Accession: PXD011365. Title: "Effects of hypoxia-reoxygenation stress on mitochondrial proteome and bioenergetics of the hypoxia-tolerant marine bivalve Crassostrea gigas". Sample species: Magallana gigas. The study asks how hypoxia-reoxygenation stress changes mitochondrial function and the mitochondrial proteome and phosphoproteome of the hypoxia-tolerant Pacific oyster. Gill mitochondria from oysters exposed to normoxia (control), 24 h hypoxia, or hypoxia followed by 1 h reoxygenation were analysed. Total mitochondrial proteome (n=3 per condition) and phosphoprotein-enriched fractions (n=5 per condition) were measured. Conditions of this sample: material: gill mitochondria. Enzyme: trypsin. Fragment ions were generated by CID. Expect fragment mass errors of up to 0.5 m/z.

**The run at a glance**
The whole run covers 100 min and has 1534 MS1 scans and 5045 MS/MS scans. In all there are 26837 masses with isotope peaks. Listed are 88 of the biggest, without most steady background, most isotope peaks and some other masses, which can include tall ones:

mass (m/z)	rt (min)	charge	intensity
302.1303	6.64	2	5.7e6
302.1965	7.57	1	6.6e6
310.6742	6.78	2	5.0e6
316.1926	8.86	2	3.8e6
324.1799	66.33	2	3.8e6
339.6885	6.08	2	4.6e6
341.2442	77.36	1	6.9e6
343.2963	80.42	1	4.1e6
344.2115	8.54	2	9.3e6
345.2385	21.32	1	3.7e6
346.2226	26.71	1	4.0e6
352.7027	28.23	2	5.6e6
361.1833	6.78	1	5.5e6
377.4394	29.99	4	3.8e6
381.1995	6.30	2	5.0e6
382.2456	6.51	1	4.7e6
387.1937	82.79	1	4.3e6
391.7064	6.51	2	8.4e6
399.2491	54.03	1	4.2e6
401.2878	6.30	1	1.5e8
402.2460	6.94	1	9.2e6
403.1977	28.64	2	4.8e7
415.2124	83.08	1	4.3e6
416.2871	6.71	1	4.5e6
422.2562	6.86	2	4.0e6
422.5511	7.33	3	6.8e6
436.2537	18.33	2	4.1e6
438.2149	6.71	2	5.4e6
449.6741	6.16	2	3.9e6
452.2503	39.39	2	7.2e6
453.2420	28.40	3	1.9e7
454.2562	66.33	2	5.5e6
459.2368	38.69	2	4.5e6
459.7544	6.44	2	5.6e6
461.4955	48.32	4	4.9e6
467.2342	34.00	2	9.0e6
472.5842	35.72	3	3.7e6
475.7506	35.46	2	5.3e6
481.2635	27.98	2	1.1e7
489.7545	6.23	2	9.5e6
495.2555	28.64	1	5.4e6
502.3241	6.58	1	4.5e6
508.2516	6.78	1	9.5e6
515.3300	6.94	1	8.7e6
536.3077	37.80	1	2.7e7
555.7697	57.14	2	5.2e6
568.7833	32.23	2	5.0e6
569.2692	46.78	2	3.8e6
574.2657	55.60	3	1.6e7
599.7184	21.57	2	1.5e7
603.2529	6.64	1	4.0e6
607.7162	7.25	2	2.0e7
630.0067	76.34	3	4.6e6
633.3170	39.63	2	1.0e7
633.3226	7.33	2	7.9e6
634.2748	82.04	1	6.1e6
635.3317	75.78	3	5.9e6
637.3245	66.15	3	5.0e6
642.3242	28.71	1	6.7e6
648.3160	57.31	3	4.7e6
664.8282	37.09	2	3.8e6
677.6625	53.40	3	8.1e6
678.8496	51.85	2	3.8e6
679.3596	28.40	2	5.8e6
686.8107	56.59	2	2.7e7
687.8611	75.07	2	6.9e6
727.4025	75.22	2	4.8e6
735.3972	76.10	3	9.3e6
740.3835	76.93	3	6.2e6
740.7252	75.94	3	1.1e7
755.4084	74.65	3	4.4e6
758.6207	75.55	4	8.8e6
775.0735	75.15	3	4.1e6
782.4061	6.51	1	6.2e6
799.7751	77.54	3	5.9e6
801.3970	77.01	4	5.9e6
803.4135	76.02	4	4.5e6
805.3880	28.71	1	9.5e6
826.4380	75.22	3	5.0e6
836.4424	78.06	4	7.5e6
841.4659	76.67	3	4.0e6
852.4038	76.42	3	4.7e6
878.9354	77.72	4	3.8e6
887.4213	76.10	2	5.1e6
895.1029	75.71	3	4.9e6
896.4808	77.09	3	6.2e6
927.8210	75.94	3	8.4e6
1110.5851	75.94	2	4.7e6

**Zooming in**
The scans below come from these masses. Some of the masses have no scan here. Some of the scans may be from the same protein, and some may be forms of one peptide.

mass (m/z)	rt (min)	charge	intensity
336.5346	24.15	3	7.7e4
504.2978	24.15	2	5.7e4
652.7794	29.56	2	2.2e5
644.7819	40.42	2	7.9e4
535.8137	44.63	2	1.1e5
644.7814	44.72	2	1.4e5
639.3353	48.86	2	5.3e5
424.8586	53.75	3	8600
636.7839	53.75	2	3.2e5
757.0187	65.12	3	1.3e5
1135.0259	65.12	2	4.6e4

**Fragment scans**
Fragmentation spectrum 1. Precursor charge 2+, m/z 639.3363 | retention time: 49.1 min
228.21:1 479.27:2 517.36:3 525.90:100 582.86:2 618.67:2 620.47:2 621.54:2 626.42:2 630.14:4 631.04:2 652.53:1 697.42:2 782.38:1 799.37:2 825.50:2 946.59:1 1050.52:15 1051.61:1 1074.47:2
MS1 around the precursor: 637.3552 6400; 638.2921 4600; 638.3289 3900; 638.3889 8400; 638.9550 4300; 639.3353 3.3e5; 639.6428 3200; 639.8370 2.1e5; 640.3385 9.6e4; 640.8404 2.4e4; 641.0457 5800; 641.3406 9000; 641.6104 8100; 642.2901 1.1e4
Proposed peptide: LNPQQAFFQGK
Reliability: very strong
Alternative assignments: -
Source protein: Sterol carrier protein 2 (A0A8W8JTL7, Magallana gigas)
Matched peaks: 479.27 y4, 626.42 y5 +F, 697.42 y6 +A, 1050.52 y9 +PQQ, 525.90 y9^2, 582.86 y10^2 +N, 228.21 b2 +LN, 799.37 b7, 946.59 b8 +F, 1051.61 y9 isotope

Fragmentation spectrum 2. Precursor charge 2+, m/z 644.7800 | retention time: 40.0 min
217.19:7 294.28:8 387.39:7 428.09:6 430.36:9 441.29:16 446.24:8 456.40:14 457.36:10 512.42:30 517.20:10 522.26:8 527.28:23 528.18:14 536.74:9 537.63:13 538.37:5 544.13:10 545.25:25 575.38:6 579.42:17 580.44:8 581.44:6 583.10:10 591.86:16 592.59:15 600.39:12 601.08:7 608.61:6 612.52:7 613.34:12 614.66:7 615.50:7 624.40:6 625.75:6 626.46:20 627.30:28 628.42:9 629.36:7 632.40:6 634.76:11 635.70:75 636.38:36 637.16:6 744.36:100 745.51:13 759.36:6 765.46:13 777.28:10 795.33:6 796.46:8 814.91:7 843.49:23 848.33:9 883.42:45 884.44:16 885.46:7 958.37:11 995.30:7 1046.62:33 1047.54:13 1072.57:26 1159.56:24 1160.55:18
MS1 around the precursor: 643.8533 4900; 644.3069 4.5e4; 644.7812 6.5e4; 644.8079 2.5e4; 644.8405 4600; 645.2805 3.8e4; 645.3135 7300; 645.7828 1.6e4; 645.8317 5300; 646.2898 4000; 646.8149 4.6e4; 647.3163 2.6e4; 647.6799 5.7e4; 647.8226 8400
Proposed peptide: SENDVTMAM(+15.99)FK
Reliability: very strong
Alternative assignments: -
Source protein: Late endosomal/lysosomal adaptor and MAPK and MTOR activator 5 (A0A8W8M3A1, Magallana gigas)
Matched peaks: 294.28 y2 +FK, 441.29 y3 +M(+15.99), 512.42 y4 +A, 744.36 y6 +TM, 843.49 y7 +V, 958.37 y8 +D, 1072.57 y9 +N, 536.74 y9^2, 217.19 b2 +SE, 446.24 b4 +ND, 545.25 b5 +V, 777.28 b7 +TM, 848.33 b8 +A, 995.30 b9 +M(+15.99), 428.09 b4-H2O, 527.28 b5-H2O, 759.36 b7-H2O, 635.70 precursor-H2O^2, 745.51 y6 isotope

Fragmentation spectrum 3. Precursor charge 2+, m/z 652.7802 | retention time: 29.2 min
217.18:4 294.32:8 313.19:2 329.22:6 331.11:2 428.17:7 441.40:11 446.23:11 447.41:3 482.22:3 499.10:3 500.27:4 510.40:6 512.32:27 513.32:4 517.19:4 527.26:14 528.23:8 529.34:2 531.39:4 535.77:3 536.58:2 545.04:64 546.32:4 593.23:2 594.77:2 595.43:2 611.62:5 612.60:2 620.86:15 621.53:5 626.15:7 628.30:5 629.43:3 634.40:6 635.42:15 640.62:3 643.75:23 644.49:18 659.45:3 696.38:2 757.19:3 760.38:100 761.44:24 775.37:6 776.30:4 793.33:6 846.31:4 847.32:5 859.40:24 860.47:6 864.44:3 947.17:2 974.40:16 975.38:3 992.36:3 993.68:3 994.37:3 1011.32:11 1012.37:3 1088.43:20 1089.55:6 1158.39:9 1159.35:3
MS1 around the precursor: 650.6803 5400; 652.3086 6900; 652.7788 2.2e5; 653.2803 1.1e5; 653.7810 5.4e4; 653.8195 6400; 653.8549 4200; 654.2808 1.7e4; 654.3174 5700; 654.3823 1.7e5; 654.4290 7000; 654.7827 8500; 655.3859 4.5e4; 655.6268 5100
Against scan 2, this peptide measures about 16.00 Da heavier. Shared peaks include scan 2's b2, b4, y2, y3 and y4. Shifted by that mass: scan 2's b7 to 793.33, b8 to 864.44, b9 to 1011.32, y6 to 760.38, y7 to 859.40.
Proposed peptide: SENDVTM(+15.99)AM(+15.99)FK
Reliability: very strong
Alternative assignments: -
Source protein: Late endosomal/lysosomal adaptor and MAPK and MTOR activator 5 (A0A8W8M3A1, Magallana gigas)
Matched peaks: 294.32 y2 +FK, 441.40 y3 +M(+15.99), 512.32 y4 +A, 760.38 y6 +TM(+15.99), 859.40 y7 +V, 974.40 y8 +D, 1088.43 y9 +N, 217.18 b2 +SE, 331.11 b3 +N, 446.23 b4 +D, 793.33 b7 +VTM(+15.99), 864.44 b8 +A, 1011.32 b9 +M(+15.99), 1158.39 b10 +F, 313.19 b3-H2O, 428.17 b4-H2O, 527.26 b5-H2O, 628.30 b6-H2O, 775.37 b7-H2O, 846.31 b8-H2O, 847.32 b8-NH3, 994.37 b9-NH3, 545.04 y9^2 or b5, 643.75 precursor-H2O^2, 447.41 b4 isotope, 513.32 y4 isotope, 761.44 y6 isotope, 860.47 y7 isotope, 975.38 y8 isotope, 1012.37 b9 isotope, 1089.55 y9 isotope, 1159.35 b10 isotope

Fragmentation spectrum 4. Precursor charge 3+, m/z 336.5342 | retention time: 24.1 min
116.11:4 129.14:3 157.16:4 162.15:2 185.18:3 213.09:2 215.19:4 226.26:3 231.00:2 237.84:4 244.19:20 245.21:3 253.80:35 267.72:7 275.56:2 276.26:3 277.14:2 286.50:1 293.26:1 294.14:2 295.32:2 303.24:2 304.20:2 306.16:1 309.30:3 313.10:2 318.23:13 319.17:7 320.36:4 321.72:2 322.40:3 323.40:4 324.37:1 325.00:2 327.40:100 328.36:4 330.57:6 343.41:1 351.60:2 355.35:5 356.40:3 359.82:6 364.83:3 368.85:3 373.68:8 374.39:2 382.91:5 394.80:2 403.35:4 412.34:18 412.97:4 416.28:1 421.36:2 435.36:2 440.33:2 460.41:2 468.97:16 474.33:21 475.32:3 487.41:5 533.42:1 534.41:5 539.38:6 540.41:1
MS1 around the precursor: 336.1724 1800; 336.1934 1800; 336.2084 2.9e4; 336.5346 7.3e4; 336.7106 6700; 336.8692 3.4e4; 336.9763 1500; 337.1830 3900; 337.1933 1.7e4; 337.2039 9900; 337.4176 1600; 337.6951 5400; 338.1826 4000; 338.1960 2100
Proposed peptide: AIHVITEPK
Reliability: very strong
Alternative assignments: -
Source protein: Electron transfer flavoprotein subunit beta (A0A8W8L0T9, Magallana gigas)
Matched peaks: 244.19 y2 +PK, 474.33 y4 +TE, 412.34 y7^2 +HVI, 468.97 y8^2 +I, 185.18 b2 +AI, 534.41 b5 +HVI, 318.23 b6^2 +T, 475.32 y4 isotope

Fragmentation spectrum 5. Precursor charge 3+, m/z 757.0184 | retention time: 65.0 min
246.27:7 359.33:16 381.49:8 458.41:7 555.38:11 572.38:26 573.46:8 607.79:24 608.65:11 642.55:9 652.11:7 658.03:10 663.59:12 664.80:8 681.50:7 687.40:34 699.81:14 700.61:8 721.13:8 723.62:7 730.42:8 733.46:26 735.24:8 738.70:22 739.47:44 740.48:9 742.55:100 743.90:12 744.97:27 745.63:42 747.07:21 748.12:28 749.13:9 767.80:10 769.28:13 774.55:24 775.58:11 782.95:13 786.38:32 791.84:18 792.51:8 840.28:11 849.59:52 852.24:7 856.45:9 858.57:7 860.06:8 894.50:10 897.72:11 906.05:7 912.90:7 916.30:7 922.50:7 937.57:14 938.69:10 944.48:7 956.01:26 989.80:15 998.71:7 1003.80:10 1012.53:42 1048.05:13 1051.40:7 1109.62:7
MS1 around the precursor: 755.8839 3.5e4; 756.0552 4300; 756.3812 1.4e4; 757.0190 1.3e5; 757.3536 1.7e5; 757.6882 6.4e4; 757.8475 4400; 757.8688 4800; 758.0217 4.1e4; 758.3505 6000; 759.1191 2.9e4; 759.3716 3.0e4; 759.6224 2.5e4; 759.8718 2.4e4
Proposed peptide: SWANLDVGTTDGDYSNDVIAR
Reliability: very strong
Alternative assignments: -
Source protein: Peptidoglycan recognition protein (CGI_10009905, K1RK66, Magallana gigas)
Matched peaks: 246.27 y2 +AR, 359.33 y3 +I, 458.41 y4 +V, 774.55 y7 +SND, 937.57 y8 +Y, 1109.62 y10 +GD, 663.59 y12^2 +TD, 742.55 y14^2 +GT, 849.59 y16^2 +DV, 906.05 y17^2 +L, 998.71 y19^2 +AN, 572.38 b5, 786.38 b7 +DV, 944.48 b9 +GT, 956.01 b18^2, 1012.53 b19^2 +I, 1048.05 b20^2 +A, 733.46 y14-H2O^2, 658.03 b13-H2O^2, 739.47 b14-H2O^2, 687.40 b6 or y6, 782.95 b15-H2O^2 or y15-H2O^2, 791.84 b15^2 or y15^2, 775.58 y7 isotope, 938.69 y8 isotope

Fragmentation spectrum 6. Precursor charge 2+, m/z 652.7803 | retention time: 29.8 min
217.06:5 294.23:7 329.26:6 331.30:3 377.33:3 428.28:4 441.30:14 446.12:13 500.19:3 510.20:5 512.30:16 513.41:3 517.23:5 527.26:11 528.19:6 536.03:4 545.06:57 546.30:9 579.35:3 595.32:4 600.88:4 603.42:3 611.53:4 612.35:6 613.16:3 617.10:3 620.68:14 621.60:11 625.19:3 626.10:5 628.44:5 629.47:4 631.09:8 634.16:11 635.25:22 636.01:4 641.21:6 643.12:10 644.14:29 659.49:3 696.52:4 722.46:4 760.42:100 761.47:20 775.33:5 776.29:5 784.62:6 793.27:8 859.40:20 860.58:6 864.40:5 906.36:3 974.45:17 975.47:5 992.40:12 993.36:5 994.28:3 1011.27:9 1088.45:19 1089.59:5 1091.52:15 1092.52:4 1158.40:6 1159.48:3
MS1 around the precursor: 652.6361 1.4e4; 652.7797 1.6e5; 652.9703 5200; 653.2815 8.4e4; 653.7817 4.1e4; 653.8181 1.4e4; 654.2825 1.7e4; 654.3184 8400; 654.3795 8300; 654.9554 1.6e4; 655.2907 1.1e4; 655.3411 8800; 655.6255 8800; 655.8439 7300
Same precursor as scan 3. Recurring here: that scan's b10, y2, y3, y4, y6, y7, y8 and y9.
Proposed peptide: SENDVTM(+15.99)AM(+15.99)FK
Reliability: very strong
Alternative assignments: -
Source protein: Late endosomal/lysosomal adaptor and MAPK and MTOR activator 5 (A0A8W8M3A1, Magallana gigas)
Matched peaks: 294.23 y2 +FK, 441.30 y3 +M(+15.99), 512.30 y4 +A, 760.42 y6 +TM(+15.99), 859.40 y7 +V, 974.45 y8 +D, 1088.45 y9 +N, 217.06 b2 +SE, 331.30 b3 +N, 446.12 b4 +D, 793.27 b7 +VTM(+15.99), 864.40 b8 +A, 1011.27 b9 +M(+15.99), 1158.40 b10 +F, 527.26 b5-H2O, 775.33 b7-H2O, 776.29 b7-NH3, 517.23 a5, 545.06 b5 or y9^2, 513.41 y4 isotope, 761.47 y6 isotope, 860.58 y7 isotope, 975.47 y8 isotope, 1089.59 y9 isotope, 1159.48 b10 isotope

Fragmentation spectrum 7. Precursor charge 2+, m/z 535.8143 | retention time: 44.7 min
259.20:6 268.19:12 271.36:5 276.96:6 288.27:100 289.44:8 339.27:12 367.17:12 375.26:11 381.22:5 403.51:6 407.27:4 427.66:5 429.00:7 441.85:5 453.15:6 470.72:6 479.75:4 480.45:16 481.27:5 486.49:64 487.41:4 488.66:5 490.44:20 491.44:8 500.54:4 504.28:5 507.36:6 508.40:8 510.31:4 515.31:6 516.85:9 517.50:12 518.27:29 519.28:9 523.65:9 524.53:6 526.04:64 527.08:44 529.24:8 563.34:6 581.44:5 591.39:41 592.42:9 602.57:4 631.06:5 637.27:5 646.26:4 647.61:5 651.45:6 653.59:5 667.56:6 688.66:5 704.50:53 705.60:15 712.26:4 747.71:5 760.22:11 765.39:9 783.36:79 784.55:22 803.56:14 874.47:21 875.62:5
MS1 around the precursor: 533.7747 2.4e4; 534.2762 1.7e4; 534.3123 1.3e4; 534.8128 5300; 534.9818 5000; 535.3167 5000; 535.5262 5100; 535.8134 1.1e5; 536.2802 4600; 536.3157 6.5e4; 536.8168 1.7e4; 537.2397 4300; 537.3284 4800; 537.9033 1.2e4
Proposed peptide: VPAVLTSDLR
Reliability: very strong
Alternative assignments: -
Source protein: Electron transfer flavoprotein subunit beta (A0A8W8L0T9, Magallana gigas)
Matched peaks: 288.27 y2 +LR, 490.44 y4 +SD, 591.39 y5 +T, 704.50 y6 +L, 803.56 y7 +V, 874.47 y8 +A, 486.49 y9^2 +P, 268.19 b3 +VPA, 367.17 b4 +V, 480.45 b5 +L, 581.44 b6 +T, 783.36 b8 +SD, 563.34 b6-H2O, 765.39 b8-H2O, 339.27 a4, 481.27 b5 isotope, 491.44 y4 isotope, 592.42 y5 isotope, 705.60 y6 isotope, 784.55 b8 isotope, 875.62 y8 isotope

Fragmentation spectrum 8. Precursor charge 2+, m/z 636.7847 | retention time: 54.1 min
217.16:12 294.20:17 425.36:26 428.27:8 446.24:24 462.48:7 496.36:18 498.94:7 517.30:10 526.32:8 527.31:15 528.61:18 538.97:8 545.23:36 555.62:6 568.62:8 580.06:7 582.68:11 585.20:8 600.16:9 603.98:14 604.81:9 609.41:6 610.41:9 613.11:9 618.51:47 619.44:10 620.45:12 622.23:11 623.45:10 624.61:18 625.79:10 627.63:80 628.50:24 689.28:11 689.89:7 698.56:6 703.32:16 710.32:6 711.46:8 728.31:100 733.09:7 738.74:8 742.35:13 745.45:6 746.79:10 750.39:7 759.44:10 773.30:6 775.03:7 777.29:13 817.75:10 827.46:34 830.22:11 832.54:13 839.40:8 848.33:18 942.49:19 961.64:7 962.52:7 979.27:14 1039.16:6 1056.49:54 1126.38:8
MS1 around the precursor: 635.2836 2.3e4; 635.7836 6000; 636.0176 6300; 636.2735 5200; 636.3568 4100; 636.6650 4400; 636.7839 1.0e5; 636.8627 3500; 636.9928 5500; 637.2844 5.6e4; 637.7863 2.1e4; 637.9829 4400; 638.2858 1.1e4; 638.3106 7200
Against scan 2, the neutral mass is about 15.99 Da lighter. The peaks in common include that scan's b2, b4, b5, b7, b8 and y2. Moved by the same mass: that scan's b9 to 979.27, y3 to 425.36, y4 to 496.36, y6 to 728.31, y7 to 827.46.
Proposed peptide: SENDVTMAMFK
Reliability: very strong
Alternative assignments: -
Source protein: Late endosomal/lysosomal adaptor and MAPK and MTOR activator 5 (A0A8W8M3A1, Magallana gigas)
Matched peaks: 294.20 y2 +FK, 425.36 y3 +M, 496.36 y4 +A, 728.31 y6 +TM, 827.46 y7 +V, 942.49 y8 +D, 1056.49 y9 +N, 217.16 b2 +SE, 446.24 b4 +ND, 545.23 b5 +V, 777.29 b7 +TM, 848.33 b8 +A, 979.27 b9 +M, 1126.38 b10 +F, 609.41 y5-H2O, 710.32 y6-H2O, 428.27 b4-H2O, 527.31 b5-H2O, 517.30 a5, 627.63 precursor-H2O^2

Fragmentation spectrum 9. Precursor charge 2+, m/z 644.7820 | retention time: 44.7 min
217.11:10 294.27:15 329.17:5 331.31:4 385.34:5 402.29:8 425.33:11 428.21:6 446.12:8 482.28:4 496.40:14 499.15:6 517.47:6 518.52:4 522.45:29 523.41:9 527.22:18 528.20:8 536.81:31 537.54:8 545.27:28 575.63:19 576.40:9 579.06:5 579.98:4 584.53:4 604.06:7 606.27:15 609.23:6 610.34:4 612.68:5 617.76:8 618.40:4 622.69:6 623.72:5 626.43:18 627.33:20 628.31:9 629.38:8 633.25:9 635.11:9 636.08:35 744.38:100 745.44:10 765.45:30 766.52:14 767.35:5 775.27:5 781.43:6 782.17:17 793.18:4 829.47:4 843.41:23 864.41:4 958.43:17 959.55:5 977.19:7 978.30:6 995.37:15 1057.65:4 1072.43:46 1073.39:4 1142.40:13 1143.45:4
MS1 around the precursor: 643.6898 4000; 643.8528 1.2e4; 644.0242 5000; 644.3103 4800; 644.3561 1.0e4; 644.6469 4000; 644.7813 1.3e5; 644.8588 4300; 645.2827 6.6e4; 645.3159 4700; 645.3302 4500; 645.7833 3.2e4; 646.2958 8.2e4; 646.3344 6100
The same precursor as scan 2, but 5 min later. A modification may sit on another residue here, which would move the fragments between the two sites. The peaks in common include scan 2's b5, b9, y2, y6, y7, y8, y9 and y9^2.
Proposed peptide: SENDVTM(+15.99)AMFK
Reliability: very strong
Alternative assignments: -
Source protein: Late endosomal/lysosomal adaptor and MAPK and MTOR activator 5 (A0A8W8M3A1, Magallana gigas)
Matched peaks: 294.27 y2 +FK, 425.33 y3 +M, 496.40 y4 +A, 744.38 y6 +TM(+15.99), 843.41 y7 +V, 958.43 y8 +D, 1072.43 y9 +N, 536.81 y9^2, 217.11 b2 +SE, 446.12 b4 +ND, 545.27 b5 +V, 793.18 b7 +TM(+15.99), 864.41 b8 +A, 995.37 b9 +M, 1142.40 b10 +F, 428.21 b4-H2O, 527.22 b5-H2O, 775.27 b7-H2O, 636.08 precursor-H2O^2, 745.44 y6 isotope, 959.55 y8 isotope, 1073.39 y9 isotope, 1143.45 b10 isotope

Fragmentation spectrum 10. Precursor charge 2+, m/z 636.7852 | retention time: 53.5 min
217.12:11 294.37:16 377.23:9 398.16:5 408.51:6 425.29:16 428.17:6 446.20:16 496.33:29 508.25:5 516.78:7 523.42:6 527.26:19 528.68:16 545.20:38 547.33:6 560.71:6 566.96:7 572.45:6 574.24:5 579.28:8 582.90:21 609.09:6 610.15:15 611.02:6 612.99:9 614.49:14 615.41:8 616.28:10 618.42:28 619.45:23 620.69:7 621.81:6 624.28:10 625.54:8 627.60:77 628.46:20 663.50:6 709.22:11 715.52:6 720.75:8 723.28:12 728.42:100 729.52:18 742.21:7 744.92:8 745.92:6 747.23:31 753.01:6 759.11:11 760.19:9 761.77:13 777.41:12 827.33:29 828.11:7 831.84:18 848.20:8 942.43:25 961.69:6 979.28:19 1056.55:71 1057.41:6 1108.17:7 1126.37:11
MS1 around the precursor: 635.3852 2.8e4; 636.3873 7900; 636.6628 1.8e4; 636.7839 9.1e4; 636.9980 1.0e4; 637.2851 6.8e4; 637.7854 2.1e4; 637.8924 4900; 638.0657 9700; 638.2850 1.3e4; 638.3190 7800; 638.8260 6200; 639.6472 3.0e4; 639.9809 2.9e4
The same precursor as scan 8. Shared peaks include that scan's b10, y2, y3, y4, y6, y7, y8 and y9.
Proposed peptide: SENDVTMAMFK
Reliability: very strong
Alternative assignments: -
Source protein: Late endosomal/lysosomal adaptor and MAPK and MTOR activator 5 (A0A8W8M3A1, Magallana gigas)
Matched peaks: 294.37 y2 +FK, 425.29 y3 +M, 496.33 y4 +A, 728.42 y6 +TM, 827.33 y7 +V, 942.43 y8 +D, 1056.55 y9 +N, 217.12 b2 +SE, 446.20 b4 +ND, 545.20 b5 +V, 777.41 b7 +TM, 979.28 b9 +AM, 1126.37 b10 +F, 428.17 b4-H2O, 527.26 b5-H2O, 729.52 y6 isotope, 1057.41 y9 isotope

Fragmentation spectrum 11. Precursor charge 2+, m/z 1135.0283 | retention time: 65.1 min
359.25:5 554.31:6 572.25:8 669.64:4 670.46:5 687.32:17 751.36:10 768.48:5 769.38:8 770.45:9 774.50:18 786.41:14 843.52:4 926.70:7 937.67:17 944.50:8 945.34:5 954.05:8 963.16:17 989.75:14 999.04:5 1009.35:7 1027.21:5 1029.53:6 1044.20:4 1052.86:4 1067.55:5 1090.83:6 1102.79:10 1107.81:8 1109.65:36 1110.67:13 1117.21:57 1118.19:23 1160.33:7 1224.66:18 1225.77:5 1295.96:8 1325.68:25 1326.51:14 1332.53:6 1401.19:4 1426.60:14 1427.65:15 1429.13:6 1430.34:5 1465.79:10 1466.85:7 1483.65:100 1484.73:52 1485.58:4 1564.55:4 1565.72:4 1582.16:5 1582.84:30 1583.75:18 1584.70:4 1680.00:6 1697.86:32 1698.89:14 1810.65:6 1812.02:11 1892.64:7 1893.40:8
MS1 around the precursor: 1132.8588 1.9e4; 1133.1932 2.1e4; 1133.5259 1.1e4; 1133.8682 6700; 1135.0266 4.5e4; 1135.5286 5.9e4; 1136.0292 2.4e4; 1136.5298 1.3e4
The same neutral mass as scan 5, in a different charge state and at about the same time. Shared peaks include that scan's b5, b7, b9, y3, y7, y8 and y10.
Proposed peptide: SWANLDVGTTDGDYSNDVIAR
Reliability: very strong
Alternative assignments: -
Source protein: Peptidoglycan recognition protein (CGI_10009905, K1RK66, Magallana gigas)
Matched peaks: 359.25 y3 +IAR, 774.50 y7, 937.67 y8 +Y, 1109.65 y10 +GD, 1224.66 y11 +D, 1325.68 y12 +T, 1426.60 y13 +T, 1483.65 y14 +G, 1697.86 y16 +DV, 963.16 y18^2 +NL, 572.25 b5, 786.41 b7 +DV, 843.52 b8 +G, 944.50 b9 +T, 1332.53 b13, 1812.02 b17, 1465.79 y14-H2O, 954.05 y18-H2O^2, 989.75 y19-H2O^2, 554.31 b5-H2O, 768.48 b7-H2O, 769.38 b7-NH3, 926.70 b9-H2O, 687.32 b6 or y6, 1582.84 y15 or b15, 945.34 b9 isotope, 1110.67 y10 isotope, 1225.77 y11 isotope, 1326.51 y12 isotope, 1427.65 y13 isotope, 1484.73 y14 isotope, 1698.89 y16 isotope

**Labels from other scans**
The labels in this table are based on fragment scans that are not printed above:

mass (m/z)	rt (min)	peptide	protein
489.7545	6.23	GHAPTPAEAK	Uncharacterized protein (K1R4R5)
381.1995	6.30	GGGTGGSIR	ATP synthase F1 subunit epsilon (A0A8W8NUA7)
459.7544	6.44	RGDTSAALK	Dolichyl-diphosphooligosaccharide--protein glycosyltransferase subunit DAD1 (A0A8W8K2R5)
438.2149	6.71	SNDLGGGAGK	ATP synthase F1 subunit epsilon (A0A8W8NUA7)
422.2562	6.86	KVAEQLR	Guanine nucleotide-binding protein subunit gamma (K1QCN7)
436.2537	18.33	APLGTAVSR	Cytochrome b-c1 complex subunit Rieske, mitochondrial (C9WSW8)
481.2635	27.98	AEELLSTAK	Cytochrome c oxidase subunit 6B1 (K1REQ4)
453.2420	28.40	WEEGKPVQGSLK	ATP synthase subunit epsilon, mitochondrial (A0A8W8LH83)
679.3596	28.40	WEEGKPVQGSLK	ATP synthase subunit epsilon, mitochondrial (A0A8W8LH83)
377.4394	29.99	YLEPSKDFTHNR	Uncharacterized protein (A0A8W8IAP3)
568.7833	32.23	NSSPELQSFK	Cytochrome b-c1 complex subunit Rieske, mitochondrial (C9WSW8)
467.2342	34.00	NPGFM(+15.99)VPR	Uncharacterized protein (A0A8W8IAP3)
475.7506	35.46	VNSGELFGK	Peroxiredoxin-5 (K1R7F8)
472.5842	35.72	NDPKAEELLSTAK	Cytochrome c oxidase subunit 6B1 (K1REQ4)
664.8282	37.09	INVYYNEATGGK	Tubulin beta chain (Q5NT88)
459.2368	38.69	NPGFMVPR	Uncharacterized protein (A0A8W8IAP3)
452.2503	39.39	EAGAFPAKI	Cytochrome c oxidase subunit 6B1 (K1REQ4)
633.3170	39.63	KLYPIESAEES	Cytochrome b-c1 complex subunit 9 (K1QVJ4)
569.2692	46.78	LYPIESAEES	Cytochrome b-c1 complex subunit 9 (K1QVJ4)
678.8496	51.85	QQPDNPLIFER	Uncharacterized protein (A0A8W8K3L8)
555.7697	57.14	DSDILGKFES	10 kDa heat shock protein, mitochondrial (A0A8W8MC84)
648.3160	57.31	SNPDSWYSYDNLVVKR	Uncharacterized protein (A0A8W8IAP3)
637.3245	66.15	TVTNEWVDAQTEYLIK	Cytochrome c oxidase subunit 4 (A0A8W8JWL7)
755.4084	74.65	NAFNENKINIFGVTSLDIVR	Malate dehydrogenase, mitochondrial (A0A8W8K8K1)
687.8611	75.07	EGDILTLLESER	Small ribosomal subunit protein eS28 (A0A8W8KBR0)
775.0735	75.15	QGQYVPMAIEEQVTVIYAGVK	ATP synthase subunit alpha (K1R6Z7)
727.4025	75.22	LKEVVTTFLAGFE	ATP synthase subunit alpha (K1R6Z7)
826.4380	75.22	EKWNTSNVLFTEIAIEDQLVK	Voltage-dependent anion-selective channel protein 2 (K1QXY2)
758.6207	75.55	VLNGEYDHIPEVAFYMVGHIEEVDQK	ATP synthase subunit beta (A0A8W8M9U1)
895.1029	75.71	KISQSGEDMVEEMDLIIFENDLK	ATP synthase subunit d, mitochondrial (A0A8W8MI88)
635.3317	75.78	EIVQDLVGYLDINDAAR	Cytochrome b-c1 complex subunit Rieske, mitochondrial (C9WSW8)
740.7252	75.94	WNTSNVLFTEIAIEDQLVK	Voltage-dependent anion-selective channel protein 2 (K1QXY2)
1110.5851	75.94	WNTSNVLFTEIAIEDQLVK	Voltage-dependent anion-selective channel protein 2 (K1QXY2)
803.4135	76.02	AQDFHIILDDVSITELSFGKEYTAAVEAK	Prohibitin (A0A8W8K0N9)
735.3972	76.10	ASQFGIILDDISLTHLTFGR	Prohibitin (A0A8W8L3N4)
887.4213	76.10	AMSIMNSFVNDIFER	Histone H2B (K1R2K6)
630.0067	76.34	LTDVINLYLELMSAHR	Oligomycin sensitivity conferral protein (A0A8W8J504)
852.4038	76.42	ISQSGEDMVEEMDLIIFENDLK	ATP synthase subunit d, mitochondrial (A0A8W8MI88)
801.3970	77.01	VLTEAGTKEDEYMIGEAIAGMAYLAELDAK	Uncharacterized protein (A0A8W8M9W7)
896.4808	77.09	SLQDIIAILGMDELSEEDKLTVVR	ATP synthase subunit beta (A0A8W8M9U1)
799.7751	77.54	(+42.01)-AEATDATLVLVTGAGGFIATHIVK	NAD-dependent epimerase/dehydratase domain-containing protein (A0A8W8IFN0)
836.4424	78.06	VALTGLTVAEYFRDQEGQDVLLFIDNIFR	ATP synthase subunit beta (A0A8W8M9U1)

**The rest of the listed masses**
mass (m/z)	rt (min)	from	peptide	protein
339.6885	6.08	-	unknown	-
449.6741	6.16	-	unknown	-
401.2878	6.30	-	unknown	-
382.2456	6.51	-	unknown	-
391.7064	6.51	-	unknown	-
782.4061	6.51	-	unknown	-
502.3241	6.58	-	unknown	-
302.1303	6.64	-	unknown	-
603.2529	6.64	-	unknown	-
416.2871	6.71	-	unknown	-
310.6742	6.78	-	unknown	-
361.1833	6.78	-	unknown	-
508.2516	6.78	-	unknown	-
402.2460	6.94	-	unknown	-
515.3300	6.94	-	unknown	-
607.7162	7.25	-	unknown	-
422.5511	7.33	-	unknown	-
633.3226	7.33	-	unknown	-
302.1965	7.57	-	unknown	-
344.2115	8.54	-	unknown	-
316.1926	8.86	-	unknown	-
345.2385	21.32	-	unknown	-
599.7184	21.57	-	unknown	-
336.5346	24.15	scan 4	AIHVITEPK	Electron transfer flavoprotein subunit beta (A0A8W8L0T9)
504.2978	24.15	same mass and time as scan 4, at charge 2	AIHVITEPK	Electron transfer flavoprotein subunit beta (A0A8W8L0T9)
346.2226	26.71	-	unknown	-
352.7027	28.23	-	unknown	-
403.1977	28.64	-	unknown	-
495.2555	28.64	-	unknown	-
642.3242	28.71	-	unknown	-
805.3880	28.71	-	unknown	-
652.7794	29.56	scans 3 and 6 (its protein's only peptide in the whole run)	SENDVTM(+15.99)AM(+15.99)FK	Late endosomal/lysosomal adaptor and MAPK and MTOR activator 5 (A0A8W8M3A1) (rests on one peptide)
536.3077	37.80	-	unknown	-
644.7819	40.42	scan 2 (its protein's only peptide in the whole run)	SENDVTMAM(+15.99)FK	Late endosomal/lysosomal adaptor and MAPK and MTOR activator 5 (A0A8W8M3A1) (rests on one peptide)
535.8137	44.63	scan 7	VPAVLTSDLR	Electron transfer flavoprotein subunit beta (A0A8W8L0T9)
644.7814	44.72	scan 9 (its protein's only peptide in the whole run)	SENDVTM(+15.99)AMFK	Late endosomal/lysosomal adaptor and MAPK and MTOR activator 5 (A0A8W8M3A1) (rests on one peptide)
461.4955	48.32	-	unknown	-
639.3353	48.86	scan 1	LNPQQAFFQGK	Sterol carrier protein 2 (A0A8W8JTL7)
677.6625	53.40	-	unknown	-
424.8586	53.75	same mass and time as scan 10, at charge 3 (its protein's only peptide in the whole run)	SENDVTMAMFK	Late endosomal/lysosomal adaptor and MAPK and MTOR activator 5 (A0A8W8M3A1) (rests on one peptide)
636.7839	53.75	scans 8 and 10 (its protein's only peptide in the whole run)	SENDVTMAMFK	Late endosomal/lysosomal adaptor and MAPK and MTOR activator 5 (A0A8W8M3A1) (rests on one peptide)
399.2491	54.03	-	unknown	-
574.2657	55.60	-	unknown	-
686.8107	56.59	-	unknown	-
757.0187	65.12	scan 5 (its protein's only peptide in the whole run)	SWANLDVGTTDGDYSNDVIAR	Peptidoglycan recognition protein (K1RK66) (rests on one peptide)
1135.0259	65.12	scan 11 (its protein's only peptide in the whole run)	SWANLDVGTTDGDYSNDVIAR	Peptidoglycan recognition protein (K1RK66) (rests on one peptide)
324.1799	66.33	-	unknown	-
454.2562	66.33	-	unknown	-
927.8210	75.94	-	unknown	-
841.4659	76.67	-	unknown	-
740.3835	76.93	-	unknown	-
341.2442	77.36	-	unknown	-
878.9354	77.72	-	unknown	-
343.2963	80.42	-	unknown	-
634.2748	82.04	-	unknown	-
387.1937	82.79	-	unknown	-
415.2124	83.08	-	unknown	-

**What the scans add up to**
- Scans 4 and 7: 2 peptides of Electron transfer flavoprotein subunit beta (A0A8W8L0T9, Magallana gigas). These scans cover residues 86-94 and 177-186 of its 255 residues.